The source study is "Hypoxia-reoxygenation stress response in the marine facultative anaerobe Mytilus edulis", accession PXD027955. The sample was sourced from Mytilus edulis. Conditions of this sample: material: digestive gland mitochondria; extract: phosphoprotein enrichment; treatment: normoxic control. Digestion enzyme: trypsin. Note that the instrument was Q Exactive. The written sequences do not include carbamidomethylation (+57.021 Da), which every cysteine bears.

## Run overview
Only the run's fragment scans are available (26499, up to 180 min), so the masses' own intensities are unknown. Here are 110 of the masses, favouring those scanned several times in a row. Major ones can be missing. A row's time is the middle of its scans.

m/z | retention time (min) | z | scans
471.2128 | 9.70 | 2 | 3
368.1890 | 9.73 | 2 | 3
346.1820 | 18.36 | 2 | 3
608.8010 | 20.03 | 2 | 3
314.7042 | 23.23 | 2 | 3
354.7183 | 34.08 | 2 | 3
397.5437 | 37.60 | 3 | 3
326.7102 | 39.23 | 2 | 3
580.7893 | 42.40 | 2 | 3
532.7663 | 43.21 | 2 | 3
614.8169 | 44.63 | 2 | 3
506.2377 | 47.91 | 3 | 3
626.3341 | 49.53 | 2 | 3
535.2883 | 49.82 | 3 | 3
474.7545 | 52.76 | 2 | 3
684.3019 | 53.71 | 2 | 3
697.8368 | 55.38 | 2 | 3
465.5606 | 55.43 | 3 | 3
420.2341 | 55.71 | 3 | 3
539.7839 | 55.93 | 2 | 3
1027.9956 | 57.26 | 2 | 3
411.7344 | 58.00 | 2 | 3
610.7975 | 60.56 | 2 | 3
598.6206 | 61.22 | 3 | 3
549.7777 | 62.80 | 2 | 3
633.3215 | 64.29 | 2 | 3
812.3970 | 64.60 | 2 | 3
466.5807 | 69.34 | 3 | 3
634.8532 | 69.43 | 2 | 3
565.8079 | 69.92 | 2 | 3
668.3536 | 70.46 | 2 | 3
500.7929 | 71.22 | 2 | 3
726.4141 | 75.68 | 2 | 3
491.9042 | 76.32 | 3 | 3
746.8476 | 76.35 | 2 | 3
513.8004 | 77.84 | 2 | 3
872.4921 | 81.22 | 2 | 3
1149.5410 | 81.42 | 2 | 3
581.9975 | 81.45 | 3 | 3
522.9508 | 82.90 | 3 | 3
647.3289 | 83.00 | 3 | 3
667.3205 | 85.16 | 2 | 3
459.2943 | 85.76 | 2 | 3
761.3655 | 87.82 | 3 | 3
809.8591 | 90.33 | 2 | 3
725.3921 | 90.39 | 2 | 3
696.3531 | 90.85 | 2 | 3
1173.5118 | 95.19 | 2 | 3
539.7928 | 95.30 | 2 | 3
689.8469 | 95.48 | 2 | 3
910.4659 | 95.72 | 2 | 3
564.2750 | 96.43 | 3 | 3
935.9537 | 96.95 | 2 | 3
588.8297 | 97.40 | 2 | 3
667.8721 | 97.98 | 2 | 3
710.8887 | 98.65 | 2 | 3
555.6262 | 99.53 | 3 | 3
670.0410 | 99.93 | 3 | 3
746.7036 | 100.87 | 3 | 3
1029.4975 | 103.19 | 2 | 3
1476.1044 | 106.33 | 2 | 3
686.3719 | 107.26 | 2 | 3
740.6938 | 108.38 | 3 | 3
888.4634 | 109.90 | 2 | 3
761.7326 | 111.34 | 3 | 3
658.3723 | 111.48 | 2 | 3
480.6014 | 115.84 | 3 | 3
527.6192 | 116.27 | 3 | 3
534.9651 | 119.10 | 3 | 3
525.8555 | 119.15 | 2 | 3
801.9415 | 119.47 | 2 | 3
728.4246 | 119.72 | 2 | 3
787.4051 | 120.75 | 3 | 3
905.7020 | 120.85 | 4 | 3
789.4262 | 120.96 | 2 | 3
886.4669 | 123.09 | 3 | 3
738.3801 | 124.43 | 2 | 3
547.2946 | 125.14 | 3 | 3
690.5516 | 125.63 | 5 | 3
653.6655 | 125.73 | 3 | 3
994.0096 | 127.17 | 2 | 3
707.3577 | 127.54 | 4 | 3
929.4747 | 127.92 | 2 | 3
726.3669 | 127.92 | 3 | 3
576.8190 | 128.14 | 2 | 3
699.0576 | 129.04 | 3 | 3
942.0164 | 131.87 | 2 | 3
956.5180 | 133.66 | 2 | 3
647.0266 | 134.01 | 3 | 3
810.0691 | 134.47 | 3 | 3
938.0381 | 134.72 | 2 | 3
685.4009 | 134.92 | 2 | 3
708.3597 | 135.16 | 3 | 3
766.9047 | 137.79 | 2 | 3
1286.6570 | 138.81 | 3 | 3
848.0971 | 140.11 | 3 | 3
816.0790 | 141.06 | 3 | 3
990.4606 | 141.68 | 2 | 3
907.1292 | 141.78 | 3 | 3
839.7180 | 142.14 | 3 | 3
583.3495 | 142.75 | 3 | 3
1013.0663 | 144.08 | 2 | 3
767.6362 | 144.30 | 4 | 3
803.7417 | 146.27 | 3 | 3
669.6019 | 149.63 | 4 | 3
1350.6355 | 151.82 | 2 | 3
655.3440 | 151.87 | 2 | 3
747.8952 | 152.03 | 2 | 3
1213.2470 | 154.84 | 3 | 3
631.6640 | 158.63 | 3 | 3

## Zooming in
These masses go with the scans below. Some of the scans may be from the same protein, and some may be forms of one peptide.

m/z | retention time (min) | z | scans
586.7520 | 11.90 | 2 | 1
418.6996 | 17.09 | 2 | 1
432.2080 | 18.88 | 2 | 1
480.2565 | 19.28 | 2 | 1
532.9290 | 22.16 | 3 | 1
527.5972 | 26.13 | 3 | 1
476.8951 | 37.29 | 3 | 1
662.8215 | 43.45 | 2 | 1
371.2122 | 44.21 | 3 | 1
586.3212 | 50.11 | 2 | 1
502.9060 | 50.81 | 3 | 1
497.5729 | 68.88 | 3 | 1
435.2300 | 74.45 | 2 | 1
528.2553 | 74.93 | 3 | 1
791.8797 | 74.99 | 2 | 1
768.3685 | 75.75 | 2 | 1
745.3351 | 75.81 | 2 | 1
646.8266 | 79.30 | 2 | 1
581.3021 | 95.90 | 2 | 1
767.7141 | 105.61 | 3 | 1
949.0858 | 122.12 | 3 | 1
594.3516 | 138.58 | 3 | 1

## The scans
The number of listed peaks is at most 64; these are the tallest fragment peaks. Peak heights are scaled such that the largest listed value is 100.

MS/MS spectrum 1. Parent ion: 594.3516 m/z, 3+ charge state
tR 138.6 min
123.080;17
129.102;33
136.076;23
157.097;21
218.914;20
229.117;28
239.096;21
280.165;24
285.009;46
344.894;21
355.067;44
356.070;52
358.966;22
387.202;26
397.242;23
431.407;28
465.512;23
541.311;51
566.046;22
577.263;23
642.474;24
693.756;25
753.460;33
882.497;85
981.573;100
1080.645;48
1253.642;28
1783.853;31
Proposed peptide: VGVFPSLVVEVLHSGLK as its M+1 isotope [90%]
Protein: FCHSD (MEDL_9048, A0A8S3QEC7)
Assignments: a2+ at 129.102, b2+ at 157.097, internal PSLV at 397.242, y5+ at 541.311, y7+ at 753.460, y8+ at 882.497, y9+ at 981.573, y10+ at 1080.645

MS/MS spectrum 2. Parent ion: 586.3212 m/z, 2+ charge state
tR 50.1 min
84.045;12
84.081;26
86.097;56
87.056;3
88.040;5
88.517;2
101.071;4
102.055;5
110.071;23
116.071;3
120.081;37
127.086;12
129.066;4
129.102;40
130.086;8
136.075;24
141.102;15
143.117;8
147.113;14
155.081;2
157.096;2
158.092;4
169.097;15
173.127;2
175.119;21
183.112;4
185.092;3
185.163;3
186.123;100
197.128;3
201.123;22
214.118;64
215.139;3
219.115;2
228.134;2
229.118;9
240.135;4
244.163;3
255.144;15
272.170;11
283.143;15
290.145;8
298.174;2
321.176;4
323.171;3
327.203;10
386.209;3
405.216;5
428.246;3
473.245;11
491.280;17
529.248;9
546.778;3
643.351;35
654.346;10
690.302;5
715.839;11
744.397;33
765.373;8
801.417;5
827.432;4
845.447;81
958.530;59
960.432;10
Proposed peptide: NVITTGISNPR [90%]
Protein: LRP5_6 (MEDL_45091, A0A8S3TL55)
Assignments: immonium L/I at 86.097, a1+ at 87.056, y1-NH3+ at 158.092, internal IS-CO at 173.127, y1+ at 175.119, internal IS-H2O at 183.112, a2+ at 186.123, internal IT-H2O at 197.128, internal IS at 201.123, b2+ at 214.118, internal IT at 215.139, y2-NH3+ at 255.144, y2+ at 272.170, b3+ at 327.203, y3+ at 386.209, b4+ at 428.246, y4+ at 473.245, y6+ at 643.351, y7+ at 744.397, y8-H2O+ at 827.432, y8+ at 845.447, y9+ at 958.530

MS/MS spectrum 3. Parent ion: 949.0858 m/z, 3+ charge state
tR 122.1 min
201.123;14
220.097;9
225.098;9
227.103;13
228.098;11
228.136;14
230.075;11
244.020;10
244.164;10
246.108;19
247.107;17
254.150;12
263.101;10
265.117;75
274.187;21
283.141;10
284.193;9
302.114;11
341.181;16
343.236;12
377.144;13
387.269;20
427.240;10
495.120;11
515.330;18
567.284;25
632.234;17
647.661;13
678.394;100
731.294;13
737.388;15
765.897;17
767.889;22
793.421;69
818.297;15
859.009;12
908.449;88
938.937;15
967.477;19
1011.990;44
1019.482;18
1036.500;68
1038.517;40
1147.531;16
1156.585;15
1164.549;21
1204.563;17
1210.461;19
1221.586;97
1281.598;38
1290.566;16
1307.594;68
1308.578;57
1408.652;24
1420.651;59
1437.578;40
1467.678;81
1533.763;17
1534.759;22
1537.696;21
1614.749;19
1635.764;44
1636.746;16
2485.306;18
Proposed peptide: EYWDYESHVVEWGQQDDYQIVR as its M+1 isotope [60%]
Protein: non-specific serine/threonine protein kinase (MEDL_64038, A0A8S3VCH1), if the peptide is right
Assignments: internal SH at 225.098, a2+ at 265.117, y2+ at 274.187, internal WD at 302.114, y3+ at 387.269, y4+ at 515.330, y5+ at 678.394, y6+ at 793.421, y7+ at 908.449, y8-NH3+ at 1019.482, y8+ at 1036.500, y9-NH3+ at 1147.531, y9+ at 1164.549, y10-NH3+ at 1204.563, y10+ at 1221.586, b10-H2O+ at 1290.566, b10+ at 1308.578, b11+ at 1437.578, y13+ at 1635.764

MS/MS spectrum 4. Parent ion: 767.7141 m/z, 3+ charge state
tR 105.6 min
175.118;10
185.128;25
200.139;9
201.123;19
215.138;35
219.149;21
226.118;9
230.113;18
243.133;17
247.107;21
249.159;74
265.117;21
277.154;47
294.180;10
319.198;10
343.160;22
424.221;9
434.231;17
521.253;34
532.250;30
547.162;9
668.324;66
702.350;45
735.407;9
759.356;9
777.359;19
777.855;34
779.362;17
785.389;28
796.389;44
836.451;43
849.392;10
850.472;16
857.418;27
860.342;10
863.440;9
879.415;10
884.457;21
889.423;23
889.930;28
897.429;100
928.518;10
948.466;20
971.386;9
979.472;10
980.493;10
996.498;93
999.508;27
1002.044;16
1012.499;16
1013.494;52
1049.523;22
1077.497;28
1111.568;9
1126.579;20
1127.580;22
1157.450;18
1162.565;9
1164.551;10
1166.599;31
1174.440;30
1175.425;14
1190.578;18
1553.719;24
Proposed peptide: LYFVDAGTDKIEVM[Oxidation]GLGGENR as its M+1 isotope [99%]
Protein: a variant or close relative of LRP5_6 (MEDL_45091, A0A8S3TL55)
Assignments: y1+ at 175.118, internal AGT at 230.113, a2+ at 249.159, b2+ at 277.154, y7-NH3++ at 343.160, b3+ at 424.221, y5+ at 532.250, b12-NH3++ at 668.324, y7+ at 702.350, y14-NH3++ at 759.356, y8-CH4SO+ at 785.389, y15++ at 796.389, y8+ at 849.392, y17-CH4SO++ at 857.418, y9-CH4SO+ at 884.457, y17++ at 889.423, y17++ M+1 at 889.930, y9+ at 948.466, y19-CH4SO++ at 980.493, y19++ at 1012.499, y10-CH4SO+ at 1013.494, y10+ at 1077.497, y11-CH4SO+ at 1126.579, y11-CH4SO+ M+1 at 1127.580, y11+ at 1190.578

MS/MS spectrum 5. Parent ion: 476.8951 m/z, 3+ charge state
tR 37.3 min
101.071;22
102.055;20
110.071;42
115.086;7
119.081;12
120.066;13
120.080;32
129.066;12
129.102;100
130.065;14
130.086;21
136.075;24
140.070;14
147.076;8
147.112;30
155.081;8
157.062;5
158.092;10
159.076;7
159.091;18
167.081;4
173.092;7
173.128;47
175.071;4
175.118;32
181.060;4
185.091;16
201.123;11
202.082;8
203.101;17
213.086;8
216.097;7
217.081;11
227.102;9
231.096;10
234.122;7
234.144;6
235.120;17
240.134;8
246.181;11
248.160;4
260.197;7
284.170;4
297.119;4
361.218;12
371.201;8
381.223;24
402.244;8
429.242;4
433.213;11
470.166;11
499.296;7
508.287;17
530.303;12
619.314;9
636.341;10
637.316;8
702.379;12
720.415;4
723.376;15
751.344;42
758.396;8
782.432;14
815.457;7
Proposed peptide: TCQAWSSQVPHK [40%]
Protein: MRC (MEDL_2857, A0A8S3PUL7), if the peptide is right
Assignments: immonium Q at 101.071, immonium H at 110.071, y1-H2O+ at 129.102, y1-NH3+ at 130.086, y1+ at 147.112, immonium W at 159.091, y2+ at 284.170, y3+ at 381.223

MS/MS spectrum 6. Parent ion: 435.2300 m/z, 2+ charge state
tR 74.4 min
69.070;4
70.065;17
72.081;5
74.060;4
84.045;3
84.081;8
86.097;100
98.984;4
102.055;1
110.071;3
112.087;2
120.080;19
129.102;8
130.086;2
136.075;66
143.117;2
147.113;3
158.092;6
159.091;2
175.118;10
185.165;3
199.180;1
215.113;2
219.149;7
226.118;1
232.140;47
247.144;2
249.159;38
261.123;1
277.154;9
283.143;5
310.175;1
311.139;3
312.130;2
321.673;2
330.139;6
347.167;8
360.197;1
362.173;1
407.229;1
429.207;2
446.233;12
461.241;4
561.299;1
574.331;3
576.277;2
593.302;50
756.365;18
Proposed peptide: IYFVDGR [99%]
Protein: LRP5_6 (MEDL_45091, A0A8S3TL55)
Assignments: immonium V at 72.081, immonium L/I at 86.097, immonium R-NH3 at 112.087, immonium F at 120.080, immonium Y at 136.075, y1-NH3+ at 158.092, y1+ at 175.118, y2-NH3+ at 215.113, internal FV-CO at 219.149, y2+ at 232.140, internal FV at 247.144, a2+ at 249.159, b2+ at 277.154, internal YF-CO at 283.143, internal YF at 311.139, y3-NH3+ at 330.139, y3+ at 347.167, y4-NH3+ at 429.207, y4+ at 446.233, y5-NH3+ at 576.277, y5+ at 593.302, y6+ at 756.365

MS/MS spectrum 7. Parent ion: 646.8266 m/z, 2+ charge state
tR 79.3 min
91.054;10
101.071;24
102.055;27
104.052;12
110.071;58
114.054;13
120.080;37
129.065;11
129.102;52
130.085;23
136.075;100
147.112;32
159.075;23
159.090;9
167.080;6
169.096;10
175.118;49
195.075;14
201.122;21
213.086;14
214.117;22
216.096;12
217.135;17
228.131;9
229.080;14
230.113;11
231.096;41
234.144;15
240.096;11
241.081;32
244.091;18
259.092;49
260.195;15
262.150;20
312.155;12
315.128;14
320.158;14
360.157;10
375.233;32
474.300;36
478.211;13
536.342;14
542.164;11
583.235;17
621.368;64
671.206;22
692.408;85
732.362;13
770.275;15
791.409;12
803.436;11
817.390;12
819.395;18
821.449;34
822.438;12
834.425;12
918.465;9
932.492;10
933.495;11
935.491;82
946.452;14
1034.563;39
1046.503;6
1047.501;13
Proposed peptide: EEVNEAFVISR [99%]
Protein: Amine oxidase (MEDL_8773, A0A8S3QEP6)
Assignments: a1+ at 102.055, immonium F at 120.080, y1+ at 175.118, internal IS at 201.122, internal VN at 214.117, internal NE-CO at 216.096, a2+ at 231.096, b2-H2O+ at 241.081, internal NE at 244.091, b2+ at 259.092, y2+ at 262.150, internal NEA at 315.128, y3+ at 375.233, y4+ at 474.300, b5-H2O+ at 583.235, y5+ at 621.368, y6+ at 692.408, y7-H2O+ at 803.436, y7+ at 821.449, y8-NH3+ at 918.465, y8+ at 935.491, y9+ at 1034.563
Apparently also in the isolation window: DCHEEVYCGSHAYPGQGVYLLK, 4+, precursor 646.29. Ions: y1+ at 147.112, y2+ at 260.195, y4+ at 536.342, b4+ at 542.164, b5+ at 671.206, b6+ at 770.275

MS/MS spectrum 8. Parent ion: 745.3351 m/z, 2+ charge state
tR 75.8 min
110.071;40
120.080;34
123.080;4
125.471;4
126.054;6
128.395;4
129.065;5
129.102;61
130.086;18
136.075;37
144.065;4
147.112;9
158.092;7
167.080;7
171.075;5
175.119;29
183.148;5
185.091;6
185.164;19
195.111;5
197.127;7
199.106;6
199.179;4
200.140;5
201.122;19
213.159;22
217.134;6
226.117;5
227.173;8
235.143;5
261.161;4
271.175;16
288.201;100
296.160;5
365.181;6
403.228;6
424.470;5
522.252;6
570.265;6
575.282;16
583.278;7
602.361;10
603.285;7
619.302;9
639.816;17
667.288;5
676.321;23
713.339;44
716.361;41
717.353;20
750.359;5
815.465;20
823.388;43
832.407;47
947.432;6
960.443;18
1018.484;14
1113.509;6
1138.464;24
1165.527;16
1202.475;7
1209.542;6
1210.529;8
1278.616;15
Proposed peptide: [Gln->pyro-Glu]-QLASM[Oxidation]HFTGDDIR [90%]
Protein: LRP5_6 (MEDL_45091, A0A8S3TL55)
Assignments: immonium H at 110.071, immonium F at 120.080, y1-NH3+ at 158.092, y1+ at 175.119, a2+ at 197.127, y2-NH3+ at 271.175, y2+ at 288.201, b3+ at 296.160, b4-H2O+ at 365.181, y3+ at 403.228, y5+ at 575.282, b6-CH4SO+ at 603.285, b6+ at 667.288, y6+ at 676.321, precursor-CH4SO++ at 713.339, b7-CH4SO+ at 750.359, y7+ at 823.388, y8+ at 960.443, b11+ at 1202.475

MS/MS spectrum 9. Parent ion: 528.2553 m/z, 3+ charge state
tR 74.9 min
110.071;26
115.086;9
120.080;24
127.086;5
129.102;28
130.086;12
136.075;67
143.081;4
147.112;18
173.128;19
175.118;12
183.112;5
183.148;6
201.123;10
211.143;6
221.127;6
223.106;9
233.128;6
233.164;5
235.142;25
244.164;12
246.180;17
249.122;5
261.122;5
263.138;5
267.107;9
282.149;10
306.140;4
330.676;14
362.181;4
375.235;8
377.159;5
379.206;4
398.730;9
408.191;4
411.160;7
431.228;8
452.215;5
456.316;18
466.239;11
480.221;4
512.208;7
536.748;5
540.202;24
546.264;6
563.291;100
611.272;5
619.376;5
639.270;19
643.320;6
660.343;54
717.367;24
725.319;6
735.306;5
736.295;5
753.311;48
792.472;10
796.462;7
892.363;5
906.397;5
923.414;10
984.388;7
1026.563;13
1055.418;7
Proposed peptide: DGTHEVNIGPPSFGR [90%]
Protein: LRP5_6 (MEDL_45091, A0A8S3TL55)
Assignments: immonium H at 110.071, immonium F at 120.080, y1+ at 175.118, internal HE at 267.107, y5++ at 282.149, y6++ at 330.676, y3-NH3+ at 362.181, b7++ at 377.159, y3+ at 379.206, b4+ at 411.160, y4+ at 466.239, internal HEVN at 480.221, a5+ at 512.208, b5+ at 540.202, y5-NH3+ at 546.264, y5+ at 563.291, a6+ at 611.272, b6+ at 639.270, y6-NH3+ at 643.320, y6+ at 660.343, y7+ at 717.367, a7+ at 725.319, b7-H2O+ at 735.306, b7+ at 753.311, b9-NH3+ at 906.397, b9+ at 923.414

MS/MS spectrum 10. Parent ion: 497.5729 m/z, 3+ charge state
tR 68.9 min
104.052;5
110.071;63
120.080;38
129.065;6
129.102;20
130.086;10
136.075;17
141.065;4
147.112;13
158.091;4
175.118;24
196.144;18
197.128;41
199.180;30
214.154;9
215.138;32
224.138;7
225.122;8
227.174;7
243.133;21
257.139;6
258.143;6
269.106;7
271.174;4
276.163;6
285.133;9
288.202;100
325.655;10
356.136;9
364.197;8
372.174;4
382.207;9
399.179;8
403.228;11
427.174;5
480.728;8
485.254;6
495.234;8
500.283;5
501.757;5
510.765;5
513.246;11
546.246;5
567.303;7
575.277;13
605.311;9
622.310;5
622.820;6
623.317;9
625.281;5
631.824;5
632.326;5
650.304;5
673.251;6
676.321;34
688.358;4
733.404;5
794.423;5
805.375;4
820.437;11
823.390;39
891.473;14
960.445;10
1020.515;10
Against scan 8, the neutral mass is about 1.04 Da heavier. Shared peaks include that scan's y1+, y2+, y3+, y5+, y6+, y7+ and y8+.
Proposed peptide: QLASMHFTGDDIR [99%]
Protein: LRP5_6 (MEDL_45091, A0A8S3TL55)
Assignments: immonium M at 104.052, immonium H at 110.071, immonium F at 120.080, y1-NH3+ at 158.091, y1+ at 175.118, a2+ at 214.154, b2-H2O+ at 224.138, b2-NH3+ at 225.122, internal HF-CO at 257.139, internal MH at 269.106, y2-NH3+ at 271.174, internal HF at 285.133, y2+ at 288.202, b6-H2O++ at 325.655, internal SMH at 356.136, b4-H2O+ at 382.207, y3+ at 403.228, internal ASMH at 427.174, y8++ at 480.728, b5-H2O+ at 513.246, y9++ at 546.246, y5+ at 575.277, y11++ at 625.281, b6-H2O+ at 650.304, y6+ at 676.321, y7-H2O+ at 805.375, y7+ at 823.390, y8+ at 960.445

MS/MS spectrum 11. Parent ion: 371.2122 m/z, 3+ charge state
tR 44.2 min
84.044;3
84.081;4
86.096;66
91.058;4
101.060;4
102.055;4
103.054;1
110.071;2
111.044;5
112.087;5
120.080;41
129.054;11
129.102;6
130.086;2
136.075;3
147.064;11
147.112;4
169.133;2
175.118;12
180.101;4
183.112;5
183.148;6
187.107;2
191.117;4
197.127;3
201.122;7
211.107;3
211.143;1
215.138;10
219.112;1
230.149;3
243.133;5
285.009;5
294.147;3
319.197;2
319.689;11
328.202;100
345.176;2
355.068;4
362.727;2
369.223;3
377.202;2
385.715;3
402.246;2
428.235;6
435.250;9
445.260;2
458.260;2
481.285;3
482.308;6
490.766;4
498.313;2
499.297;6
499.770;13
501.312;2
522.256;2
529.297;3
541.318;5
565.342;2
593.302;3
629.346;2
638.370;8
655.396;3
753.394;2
Proposed peptide: IEVDPINRR [99%]
Protein: LRP5_6 (MEDL_45091, A0A8S3TL55)
Assignments: immonium E-H2O at 84.044, immonium L/I at 86.096, immonium E at 102.055, immonium R-NH3 at 112.087, y1+ at 175.118, internal PI-CO at 183.148, internal PI at 211.143, a2+ at 215.138, b2+ at 243.133, y5-NH3++ at 319.689, y5++ at 328.202, y6-NH3++ at 377.202, y6++ at 385.715, y3-NH3+ at 428.235, y7++ at 435.250, y3+ at 445.260, internal PINR at 481.285, y8-H2O++ at 490.766, y8++ at 499.770, y4-NH3+ at 541.318, y5-NH3+ at 638.370, y5+ at 655.396, y6-NH3+ at 753.394

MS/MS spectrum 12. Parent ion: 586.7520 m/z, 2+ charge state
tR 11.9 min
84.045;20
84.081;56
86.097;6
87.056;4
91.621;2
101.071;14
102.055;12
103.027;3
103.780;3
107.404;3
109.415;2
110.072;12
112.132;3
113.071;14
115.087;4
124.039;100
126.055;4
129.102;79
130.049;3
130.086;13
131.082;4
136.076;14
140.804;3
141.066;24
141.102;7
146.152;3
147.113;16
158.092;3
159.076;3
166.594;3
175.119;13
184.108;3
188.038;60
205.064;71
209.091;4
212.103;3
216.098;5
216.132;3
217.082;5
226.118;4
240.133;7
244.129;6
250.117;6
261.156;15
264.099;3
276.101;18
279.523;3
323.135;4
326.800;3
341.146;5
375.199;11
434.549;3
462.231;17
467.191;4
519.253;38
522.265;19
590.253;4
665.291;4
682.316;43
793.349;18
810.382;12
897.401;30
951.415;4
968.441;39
Proposed peptide: GM[Oxidation]ASQYGSNNK [99%]
Protein: Secretory carrier-associated membrane protein (MEDL_32525, A0A8S3SJW0)
Assignments: immonium Q-NH3 at 84.045, immonium K-NH3 at 84.081, immonium N at 87.056, immonium Q at 101.071, y1-H2O+ at 129.102, y1-NH3+ at 130.086, immonium Y at 136.076, b2-CH4SO+ at 141.066, y1+ at 147.113, b2+ at 205.064, b3-CH4SO+ at 212.103, y2-NH3+ at 244.129, y2+ at 261.156, b3+ at 276.101, y3+ at 375.199, y4+ at 462.231, y5+ at 519.253, b6-CH4SO+ at 590.253, y6-NH3+ at 665.291, y6+ at 682.316, y7-NH3+ at 793.349, y8+ at 897.401, y9-NH3+ at 951.415, y9+ at 968.441

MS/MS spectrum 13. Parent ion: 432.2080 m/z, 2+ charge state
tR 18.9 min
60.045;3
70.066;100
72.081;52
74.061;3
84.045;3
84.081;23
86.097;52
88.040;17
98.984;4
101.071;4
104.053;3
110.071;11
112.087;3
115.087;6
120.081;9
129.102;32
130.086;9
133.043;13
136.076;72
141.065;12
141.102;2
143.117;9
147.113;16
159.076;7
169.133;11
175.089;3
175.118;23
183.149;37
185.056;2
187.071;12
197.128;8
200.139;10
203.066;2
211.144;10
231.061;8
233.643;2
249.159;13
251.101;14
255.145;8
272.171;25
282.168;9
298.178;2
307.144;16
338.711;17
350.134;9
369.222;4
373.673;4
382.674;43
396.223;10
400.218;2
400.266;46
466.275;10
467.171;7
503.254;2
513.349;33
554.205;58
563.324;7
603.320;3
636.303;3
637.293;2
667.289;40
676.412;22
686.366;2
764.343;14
Proposed peptide: VPLSCCK [99%]
Protein: Tetraspanin (MEDL_24028, A0A8S3RYR7)
Assignments: immonium S at 60.045, immonium P at 70.066, immonium V at 72.081, immonium K-NH3 at 84.081, immonium L/I at 86.097, y1-H2O+ at 129.102, y1-NH3+ at 130.086, immonium C(cam) at 133.043, y1+ at 147.113, a2+ at 169.133, internal PL-CO at 183.149, b2+ at 197.128, internal PL at 211.144, y2+ at 307.144, y6-H2O++ at 373.673, y6++ at 382.674, y3+ at 467.171, y4+ at 554.205, y5+ at 667.289, y6+ at 764.343

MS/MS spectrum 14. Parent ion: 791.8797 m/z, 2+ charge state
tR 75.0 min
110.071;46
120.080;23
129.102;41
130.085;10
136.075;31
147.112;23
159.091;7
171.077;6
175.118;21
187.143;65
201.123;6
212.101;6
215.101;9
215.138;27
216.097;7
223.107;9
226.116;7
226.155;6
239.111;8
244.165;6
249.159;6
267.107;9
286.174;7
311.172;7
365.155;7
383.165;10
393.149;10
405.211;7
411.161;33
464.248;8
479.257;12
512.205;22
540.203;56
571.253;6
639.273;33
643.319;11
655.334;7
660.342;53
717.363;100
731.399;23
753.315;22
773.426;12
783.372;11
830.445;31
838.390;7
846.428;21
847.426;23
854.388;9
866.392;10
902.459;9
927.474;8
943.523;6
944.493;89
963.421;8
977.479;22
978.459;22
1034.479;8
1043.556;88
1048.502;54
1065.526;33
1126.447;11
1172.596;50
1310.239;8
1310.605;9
The same neutral mass as scan 9, in a different charge state and at about the same time. Recurring here: scan 9's b4+, b5+, b6+, b7+, y1+, y6+ and y7+.
Proposed peptide: DGTHEVNIGPPSFGR [99%]
Protein: LRP5_6 (MEDL_45091, A0A8S3TL55)
Assignments: immonium H at 110.071, immonium F at 120.080, y1+ at 175.118, internal TH at 239.111, internal HE at 267.107, a4+ at 383.165, b4-H2O+ at 393.149, b4+ at 411.161, a5+ at 512.205, b5+ at 540.203, b6+ at 639.273, y6-NH3+ at 643.319, y12++ at 655.334, y6+ at 660.342, y7+ at 717.363, b7+ at 753.315, precursor-NH3++ at 783.372, y8+ at 830.445, b8+ at 866.392, y9-NH3+ at 927.474, y9+ at 944.493, y10+ at 1043.556, y11+ at 1172.596

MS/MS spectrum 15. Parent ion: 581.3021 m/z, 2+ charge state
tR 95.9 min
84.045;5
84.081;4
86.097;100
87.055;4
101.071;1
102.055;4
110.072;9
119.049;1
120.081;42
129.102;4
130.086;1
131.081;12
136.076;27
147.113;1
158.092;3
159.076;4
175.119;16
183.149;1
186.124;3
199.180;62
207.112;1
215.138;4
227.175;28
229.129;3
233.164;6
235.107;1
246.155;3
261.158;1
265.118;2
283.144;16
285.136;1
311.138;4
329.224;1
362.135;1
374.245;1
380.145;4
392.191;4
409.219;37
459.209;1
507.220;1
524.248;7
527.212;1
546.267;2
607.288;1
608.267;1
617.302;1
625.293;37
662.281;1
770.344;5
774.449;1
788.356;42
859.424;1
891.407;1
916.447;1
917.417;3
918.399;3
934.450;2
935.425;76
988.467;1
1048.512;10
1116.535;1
Proposed peptide: LLFYTDYAR [99%]
Protein: LRP5_6 (MEDL_45091, A0A8S3TL55)
Assignments: immonium L/I at 86.097, immonium F at 120.081, immonium Y at 136.076, y1-NH3+ at 158.092, y1+ at 175.119, a2+ at 199.180, internal YA-CO at 207.112, b2+ at 227.175, y2-NH3+ at 229.129, internal LF-CO at 233.164, internal YA at 235.107, y2+ at 246.155, internal LF at 261.158, internal YT at 265.118, internal FY-CO at 283.144, internal FY at 311.138, internal YTD-H2O at 362.135, b3+ at 374.245, internal YTD at 380.145, y3-NH3+ at 392.191, y3+ at 409.219, y7-H2O++ at 459.209, y4-NH3+ at 507.220, y4+ at 524.248, internal FYTD at 527.212, y5-H2O+ at 607.288, y5-NH3+ at 608.267, y5+ at 625.293, y6-H2O+ at 770.344, y6+ at 788.356, b7+ at 916.447, y7-H2O+ at 917.417, y7-NH3+ at 918.399, y7+ at 935.425, y8+ at 1048.512

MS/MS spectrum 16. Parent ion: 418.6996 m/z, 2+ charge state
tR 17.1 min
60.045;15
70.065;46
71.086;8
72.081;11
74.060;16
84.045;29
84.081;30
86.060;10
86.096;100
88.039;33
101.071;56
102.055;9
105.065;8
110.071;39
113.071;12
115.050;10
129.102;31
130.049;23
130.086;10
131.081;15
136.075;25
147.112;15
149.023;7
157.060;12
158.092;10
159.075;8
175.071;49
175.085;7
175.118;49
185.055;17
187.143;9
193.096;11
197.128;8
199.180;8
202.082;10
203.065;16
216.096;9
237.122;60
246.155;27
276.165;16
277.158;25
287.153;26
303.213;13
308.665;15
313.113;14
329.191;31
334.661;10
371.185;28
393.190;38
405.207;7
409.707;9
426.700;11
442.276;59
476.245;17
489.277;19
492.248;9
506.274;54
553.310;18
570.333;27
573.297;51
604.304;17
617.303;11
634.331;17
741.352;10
Proposed peptide: DSQLM[Oxidation]AR [99%]
Protein: Tetraspanin (MEDL_24028, A0A8S3RYR7)
Assignments: immonium S at 60.045, immonium Q-NH3 at 84.045, immonium L/I at 86.096, a1+ at 88.039, immonium Q at 101.071, y1-NH3+ at 158.092, a2+ at 175.071, y1+ at 175.118, b2-H2O+ at 185.055, b2+ at 203.065, y2+ at 246.155, b3-H2O+ at 313.113, y3-CH4SO+ at 329.191, y3+ at 393.190, y4-CH4SO+ at 442.276, y4+ at 506.274, y5-CH4SO+ at 570.333, y5-NH3+ at 617.303, y5+ at 634.331

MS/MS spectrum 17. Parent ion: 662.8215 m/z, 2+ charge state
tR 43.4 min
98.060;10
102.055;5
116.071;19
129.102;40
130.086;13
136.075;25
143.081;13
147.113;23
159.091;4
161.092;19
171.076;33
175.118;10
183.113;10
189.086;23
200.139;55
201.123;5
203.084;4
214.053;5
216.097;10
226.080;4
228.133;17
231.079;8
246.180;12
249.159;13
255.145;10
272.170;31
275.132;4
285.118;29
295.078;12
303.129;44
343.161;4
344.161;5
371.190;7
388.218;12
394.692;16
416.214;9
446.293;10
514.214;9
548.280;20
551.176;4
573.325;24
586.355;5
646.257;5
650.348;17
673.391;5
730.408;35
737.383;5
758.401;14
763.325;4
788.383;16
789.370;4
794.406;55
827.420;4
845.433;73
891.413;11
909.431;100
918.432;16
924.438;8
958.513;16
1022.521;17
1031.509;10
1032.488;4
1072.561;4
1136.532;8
Proposed peptide: STNIDGSGM[Oxidation]SIVK [99%]
Protein: LRP5_6 (MEDL_45091, A0A8S3TL55)
Assignments: y1-H2O+ at 129.102, y1-NH3+ at 130.086, y1+ at 147.113, a2+ at 161.092, b2-H2O+ at 171.076, internal SI-H2O at 183.113, b2+ at 189.086, internal NI-CO at 200.139, internal SI at 201.123, internal TN at 216.097, internal NI at 228.133, y2+ at 246.180, a3+ at 275.132, b3-H2O+ at 285.118, b3+ at 303.129, internal NID at 343.161, a4+ at 388.218, b4+ at 416.214, y4+ at 446.293, b5-NH3+ at 514.214, y6-CH4SO+ at 586.355, y6+ at 650.348, y8-CH4SO+ at 730.408, y7+ at 737.383, y8+ at 794.406, y9-CH4SO+ at 845.433, y9-H2O+ at 891.413, y9+ at 909.431, y10-CH4SO+ at 958.513, y10+ at 1022.521, y11-CH4SO+ at 1072.561
Apparently also in the isolation window: M[Oxidation]M[Oxidation]LCGGAPLSEK, 2+, precursor 663.31. Ions: b2+ at 295.078, y5+ at 573.325, y8+ at 758.401, y9+ at 918.432, y10+ at 1031.509

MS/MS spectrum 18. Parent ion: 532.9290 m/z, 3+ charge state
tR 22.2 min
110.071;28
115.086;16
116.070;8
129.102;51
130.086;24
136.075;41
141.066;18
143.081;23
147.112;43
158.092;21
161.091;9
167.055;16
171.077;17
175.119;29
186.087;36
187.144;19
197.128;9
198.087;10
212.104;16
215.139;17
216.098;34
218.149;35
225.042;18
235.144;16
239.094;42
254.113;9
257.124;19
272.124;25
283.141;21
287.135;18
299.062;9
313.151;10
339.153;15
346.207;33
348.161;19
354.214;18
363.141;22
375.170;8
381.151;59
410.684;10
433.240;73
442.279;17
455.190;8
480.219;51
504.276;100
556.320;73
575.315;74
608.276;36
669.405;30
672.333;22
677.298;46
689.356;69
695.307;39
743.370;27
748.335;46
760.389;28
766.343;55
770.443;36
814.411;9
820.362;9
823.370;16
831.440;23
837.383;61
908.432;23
Proposed peptide: NEHVQSAAANAASGAAK [99%]
Protein: a variant or close relative of Secretory carrier-associated membrane protein (MEDL_32525, A0A8S3SJW0)
Assignments: immonium H at 110.071, internal AA-CO at 115.086, y1-H2O+ at 129.102, y1-NH3+ at 130.086, internal AA at 143.081, y1+ at 147.112, internal AN-CO at 158.092, internal AN at 186.087, a2+ at 216.098, y2+ at 218.149, internal AAN at 257.124, internal QSA at 287.135, b6-H2O++ at 339.153, y4+ at 346.207, b6++ at 348.161, b3-H2O+ at 363.141, b3+ at 381.151, b8-NH3++ at 410.684, y5+ at 433.240, b4+ at 480.219, y6+ at 504.276, y7+ at 575.315, b5+ at 608.276, y8-NH3+ at 672.333, b6-H2O+ at 677.298, y8+ at 689.356, b6+ at 695.307, y9-NH3+ at 743.370, b7-H2O+ at 748.335, y9+ at 760.389, b7+ at 766.343, y10-NH3+ at 814.411, b8-NH3+ at 820.362, y10+ at 831.440, b8+ at 837.383

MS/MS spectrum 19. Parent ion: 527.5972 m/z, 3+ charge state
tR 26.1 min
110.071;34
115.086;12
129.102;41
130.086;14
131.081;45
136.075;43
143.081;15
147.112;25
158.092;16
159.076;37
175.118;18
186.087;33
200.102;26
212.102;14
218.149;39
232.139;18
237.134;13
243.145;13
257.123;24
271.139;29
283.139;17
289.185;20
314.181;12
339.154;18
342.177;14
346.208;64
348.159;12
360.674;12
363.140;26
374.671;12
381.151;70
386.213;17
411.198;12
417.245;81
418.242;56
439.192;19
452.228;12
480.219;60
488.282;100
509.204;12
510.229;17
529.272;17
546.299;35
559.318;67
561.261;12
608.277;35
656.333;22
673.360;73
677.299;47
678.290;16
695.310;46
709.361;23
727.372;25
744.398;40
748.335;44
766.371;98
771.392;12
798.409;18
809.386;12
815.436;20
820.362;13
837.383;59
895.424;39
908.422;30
Proposed peptide: NEHVQSAAANAAAGAAK [99%]
Protein: Secretory carrier-associated membrane protein (MEDL_32525, A0A8S3SJW0)
Assignments: immonium H at 110.071, internal AA-CO at 115.086, y1-H2O+ at 129.102, y1-NH3+ at 130.086, internal SA-CO at 131.081, internal AA at 143.081, y1+ at 147.112, internal AN-CO at 158.092, internal SA at 159.076, internal AN at 186.087, internal AAG at 200.102, y2+ at 218.149, internal HV at 237.134, internal AAN at 257.123, internal AAAG at 271.139, y3+ at 289.185, b6-H2O++ at 339.154, y4+ at 346.208, b6++ at 348.159, b3-H2O+ at 363.140, b7-H2O++ at 374.671, b3+ at 381.151, y5+ at 417.245, a4+ at 452.228, b4+ at 480.219, y6+ at 488.282, y7+ at 559.318, b5+ at 608.277, y8-NH3+ at 656.333, y8+ at 673.360, b6-H2O+ at 677.299, b6+ at 695.310, y9-NH3+ at 727.372, y9+ at 744.398, b7-H2O+ at 748.335, y10-NH3+ at 798.409, a8+ at 809.386, y10+ at 815.436, b8-NH3+ at 820.362, b8+ at 837.383, b9+ at 908.422

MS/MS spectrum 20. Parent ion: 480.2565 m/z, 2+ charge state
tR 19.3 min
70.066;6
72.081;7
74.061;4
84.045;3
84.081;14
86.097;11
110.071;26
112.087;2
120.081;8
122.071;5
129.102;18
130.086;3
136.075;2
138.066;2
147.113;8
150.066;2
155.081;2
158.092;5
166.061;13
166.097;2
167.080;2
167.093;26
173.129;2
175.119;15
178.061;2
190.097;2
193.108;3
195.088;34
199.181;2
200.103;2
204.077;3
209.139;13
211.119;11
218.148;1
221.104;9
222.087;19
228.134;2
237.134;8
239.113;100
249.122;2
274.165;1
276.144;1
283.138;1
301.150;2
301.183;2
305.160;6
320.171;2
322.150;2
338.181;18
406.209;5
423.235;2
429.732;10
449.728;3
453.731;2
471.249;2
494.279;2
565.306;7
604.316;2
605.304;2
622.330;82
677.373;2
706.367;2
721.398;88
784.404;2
Proposed peptide: THVGAATFR [99%]
Protein: LRP5_6 (MEDL_45091, A0A8S3TL55)
Assignments: immonium V at 72.081, a1+ at 74.061, immonium H at 110.071, immonium R-NH3 at 112.087, immonium F at 120.081, y1-NH3+ at 158.092, y1+ at 175.119, internal GAA at 200.103, internal HV-CO at 209.139, a2+ at 211.119, b2-H2O+ at 221.104, internal VGA at 228.134, internal HV at 237.134, b2+ at 239.113, internal TF at 249.122, internal GAAT at 301.150, y2-NH3+ at 305.160, b3-H2O+ at 320.171, b3+ at 338.181, y3-NH3+ at 406.209, y3+ at 423.235, y8++ at 429.732, precursor-H2O++ at 471.249, y5+ at 565.306, y6-H2O+ at 604.316, y6-NH3+ at 605.304, y6+ at 622.330, y7+ at 721.398

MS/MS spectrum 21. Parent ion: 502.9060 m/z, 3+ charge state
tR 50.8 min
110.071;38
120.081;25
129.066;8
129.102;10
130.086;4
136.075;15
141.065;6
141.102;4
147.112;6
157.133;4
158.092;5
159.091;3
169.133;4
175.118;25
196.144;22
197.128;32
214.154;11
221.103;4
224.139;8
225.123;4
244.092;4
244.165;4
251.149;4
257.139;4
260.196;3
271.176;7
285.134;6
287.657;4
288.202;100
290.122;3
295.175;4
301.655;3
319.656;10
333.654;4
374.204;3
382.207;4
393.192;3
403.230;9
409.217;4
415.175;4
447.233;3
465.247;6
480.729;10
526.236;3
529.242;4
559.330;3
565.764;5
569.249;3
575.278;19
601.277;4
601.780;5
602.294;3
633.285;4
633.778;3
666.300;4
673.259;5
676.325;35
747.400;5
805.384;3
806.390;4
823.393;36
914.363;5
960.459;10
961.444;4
Relative to scan 10, the neutral mass is about 16.00 Da heavier. Shared peaks include scan 10's y1+, y2+, y3+, y5+, y6+, y7+, y8+ and y8++. Shifted by that mass, divided by the ion's charge: that scan's y11++ to 633.285.
Proposed peptide: QLASM[Oxidation]HFTGDDIR [99%]
Protein: LRP5_6 (MEDL_45091, A0A8S3TL55)
Assignments: immonium H at 110.071, immonium F at 120.081, y1-NH3+ at 158.092, y1+ at 175.118, a2+ at 214.154, b2-H2O+ at 224.139, b2-NH3+ at 225.123, internal HF-CO at 257.139, y2-NH3+ at 271.176, internal HF at 285.134, y2+ at 288.202, b3-H2O+ at 295.175, b6-H2O++ at 333.654, b4-H2O+ at 382.207, y3+ at 403.230, y8++ at 480.729, b5-H2O+ at 529.242, y5+ at 575.278, y11++ at 633.285, b6-H2O+ at 666.300, y6+ at 676.325, y7-H2O+ at 805.384, y7+ at 823.393, y8+ at 960.459

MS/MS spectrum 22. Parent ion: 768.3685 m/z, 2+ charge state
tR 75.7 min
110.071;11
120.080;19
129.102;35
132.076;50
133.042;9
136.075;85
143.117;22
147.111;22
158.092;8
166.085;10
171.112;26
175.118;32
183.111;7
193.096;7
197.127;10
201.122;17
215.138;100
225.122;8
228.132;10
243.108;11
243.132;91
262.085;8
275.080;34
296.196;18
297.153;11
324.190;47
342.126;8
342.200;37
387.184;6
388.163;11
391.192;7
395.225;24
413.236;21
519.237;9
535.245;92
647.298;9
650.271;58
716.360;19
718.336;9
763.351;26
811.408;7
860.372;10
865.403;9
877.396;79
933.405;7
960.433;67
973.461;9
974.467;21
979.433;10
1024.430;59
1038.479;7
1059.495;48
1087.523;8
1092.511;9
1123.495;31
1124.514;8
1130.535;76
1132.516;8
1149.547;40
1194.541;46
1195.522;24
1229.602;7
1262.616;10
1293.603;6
Proposed peptide: ELVAVM[Oxidation]NLDGSSER [99%]
Protein: LRP5_6 (MEDL_45091, A0A8S3TL55)
Assignments: internal VA-CO at 143.117, y1-NH3+ at 158.092, internal VA at 171.112, y1+ at 175.118, a2+ at 215.138, b2-H2O+ at 225.122, internal NL at 228.132, b2+ at 243.132, internal M[Oxidation]N at 262.085, b3-H2O+ at 324.190, b3+ at 342.200, y3+ at 391.192, b4-H2O+ at 395.225, b4+ at 413.236, y5+ at 535.245, y12++ at 647.298, y6+ at 650.271, y7+ at 763.351, y8-NH3+ at 860.372, y8+ at 877.396, y9-CH4SO+ at 960.433, y9+ at 1024.430, y10-CH4SO+ at 1059.495, y10+ at 1123.495, y11-CH4SO+ at 1130.535, y11+ at 1194.541, y12-CH4SO+ at 1229.602, y12+ at 1293.603

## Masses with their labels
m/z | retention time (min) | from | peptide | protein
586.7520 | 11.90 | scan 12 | GM[Oxidation]ASQYGSNNK | Secretory carrier-associated membrane protein (A0A8S3SJW0)
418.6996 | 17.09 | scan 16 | DSQLM[Oxidation]AR | Tetraspanin (A0A8S3RYR7)
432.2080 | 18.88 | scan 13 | VPLSCCK | Tetraspanin (A0A8S3RYR7)
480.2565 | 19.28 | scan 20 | THVGAATFR | LRP5_6 (A0A8S3TL55)
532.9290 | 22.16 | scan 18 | NEHVQSAAANAASGAAK | a variant or close relative of Secretory carrier-associated membrane protein (A0A8S3SJW0)
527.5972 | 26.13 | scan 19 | NEHVQSAAANAAAGAAK | Secretory carrier-associated membrane protein (A0A8S3SJW0)
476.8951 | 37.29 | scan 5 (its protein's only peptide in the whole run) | TCQAWSSQVPHK (only a guess) | MRC (A0A8S3PUL7), if the peptide is right (rests on one peptide)
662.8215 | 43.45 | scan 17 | STNIDGSGM[Oxidation]SIVK | LRP5_6 (A0A8S3TL55)
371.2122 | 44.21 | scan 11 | IEVDPINRR | LRP5_6 (A0A8S3TL55)
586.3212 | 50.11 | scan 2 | NVITTGISNPR | LRP5_6 (A0A8S3TL55)
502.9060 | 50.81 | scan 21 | QLASM[Oxidation]HFTGDDIR | LRP5_6 (A0A8S3TL55)
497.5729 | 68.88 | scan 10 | QLASMHFTGDDIR | LRP5_6 (A0A8S3TL55)
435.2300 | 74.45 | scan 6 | IYFVDGR | LRP5_6 (A0A8S3TL55)
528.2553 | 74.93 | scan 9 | DGTHEVNIGPPSFGR | LRP5_6 (A0A8S3TL55)
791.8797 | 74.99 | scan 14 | DGTHEVNIGPPSFGR | LRP5_6 (A0A8S3TL55)
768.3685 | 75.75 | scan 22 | ELVAVM[Oxidation]NLDGSSER | LRP5_6 (A0A8S3TL55)
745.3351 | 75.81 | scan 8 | [Gln->pyro-Glu]-QLASM[Oxidation]HFTGDDIR | LRP5_6 (A0A8S3TL55)
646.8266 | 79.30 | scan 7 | EEVNEAFVISR | Amine oxidase (A0A8S3QEP6)
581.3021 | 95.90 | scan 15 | LLFYTDYAR | LRP5_6 (A0A8S3TL55)
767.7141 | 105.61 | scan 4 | LYFVDAGTDKIEVM[Oxidation]GLGGENR as its M+1 isotope | a variant or close relative of LRP5_6 (A0A8S3TL55)
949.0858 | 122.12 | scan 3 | EYWDYESHVVEWGQQDDYQIVR as its M+1 isotope (uncertain) | non-specific serine/threonine protein kinase (A0A8S3VCH1), if the peptide is right
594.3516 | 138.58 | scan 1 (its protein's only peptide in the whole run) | VGVFPSLVVEVLHSGLK as its M+1 isotope | FCHSD (A0A8S3QEC7) (rests on one peptide)

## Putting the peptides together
- Scans 2, 4, 6, 8, 9, 10, 11, 14, 15, 17, 20, 21 and 22: 10 peptides of LRP5_6 (MEDL_45091, A0A8S3TL55) or of its close relatives.
- Scans 12, 18 and 19: 3 peptides of Secretory carrier-associated membrane protein (MEDL_32525, A0A8S3SJW0) or of its close relatives.
- Scans 13 and 16: 2 peptides of Tetraspanin (MEDL_24028, A0A8S3RYR7). These scans cover residues 121-127 and 188-194 of its 293 residues.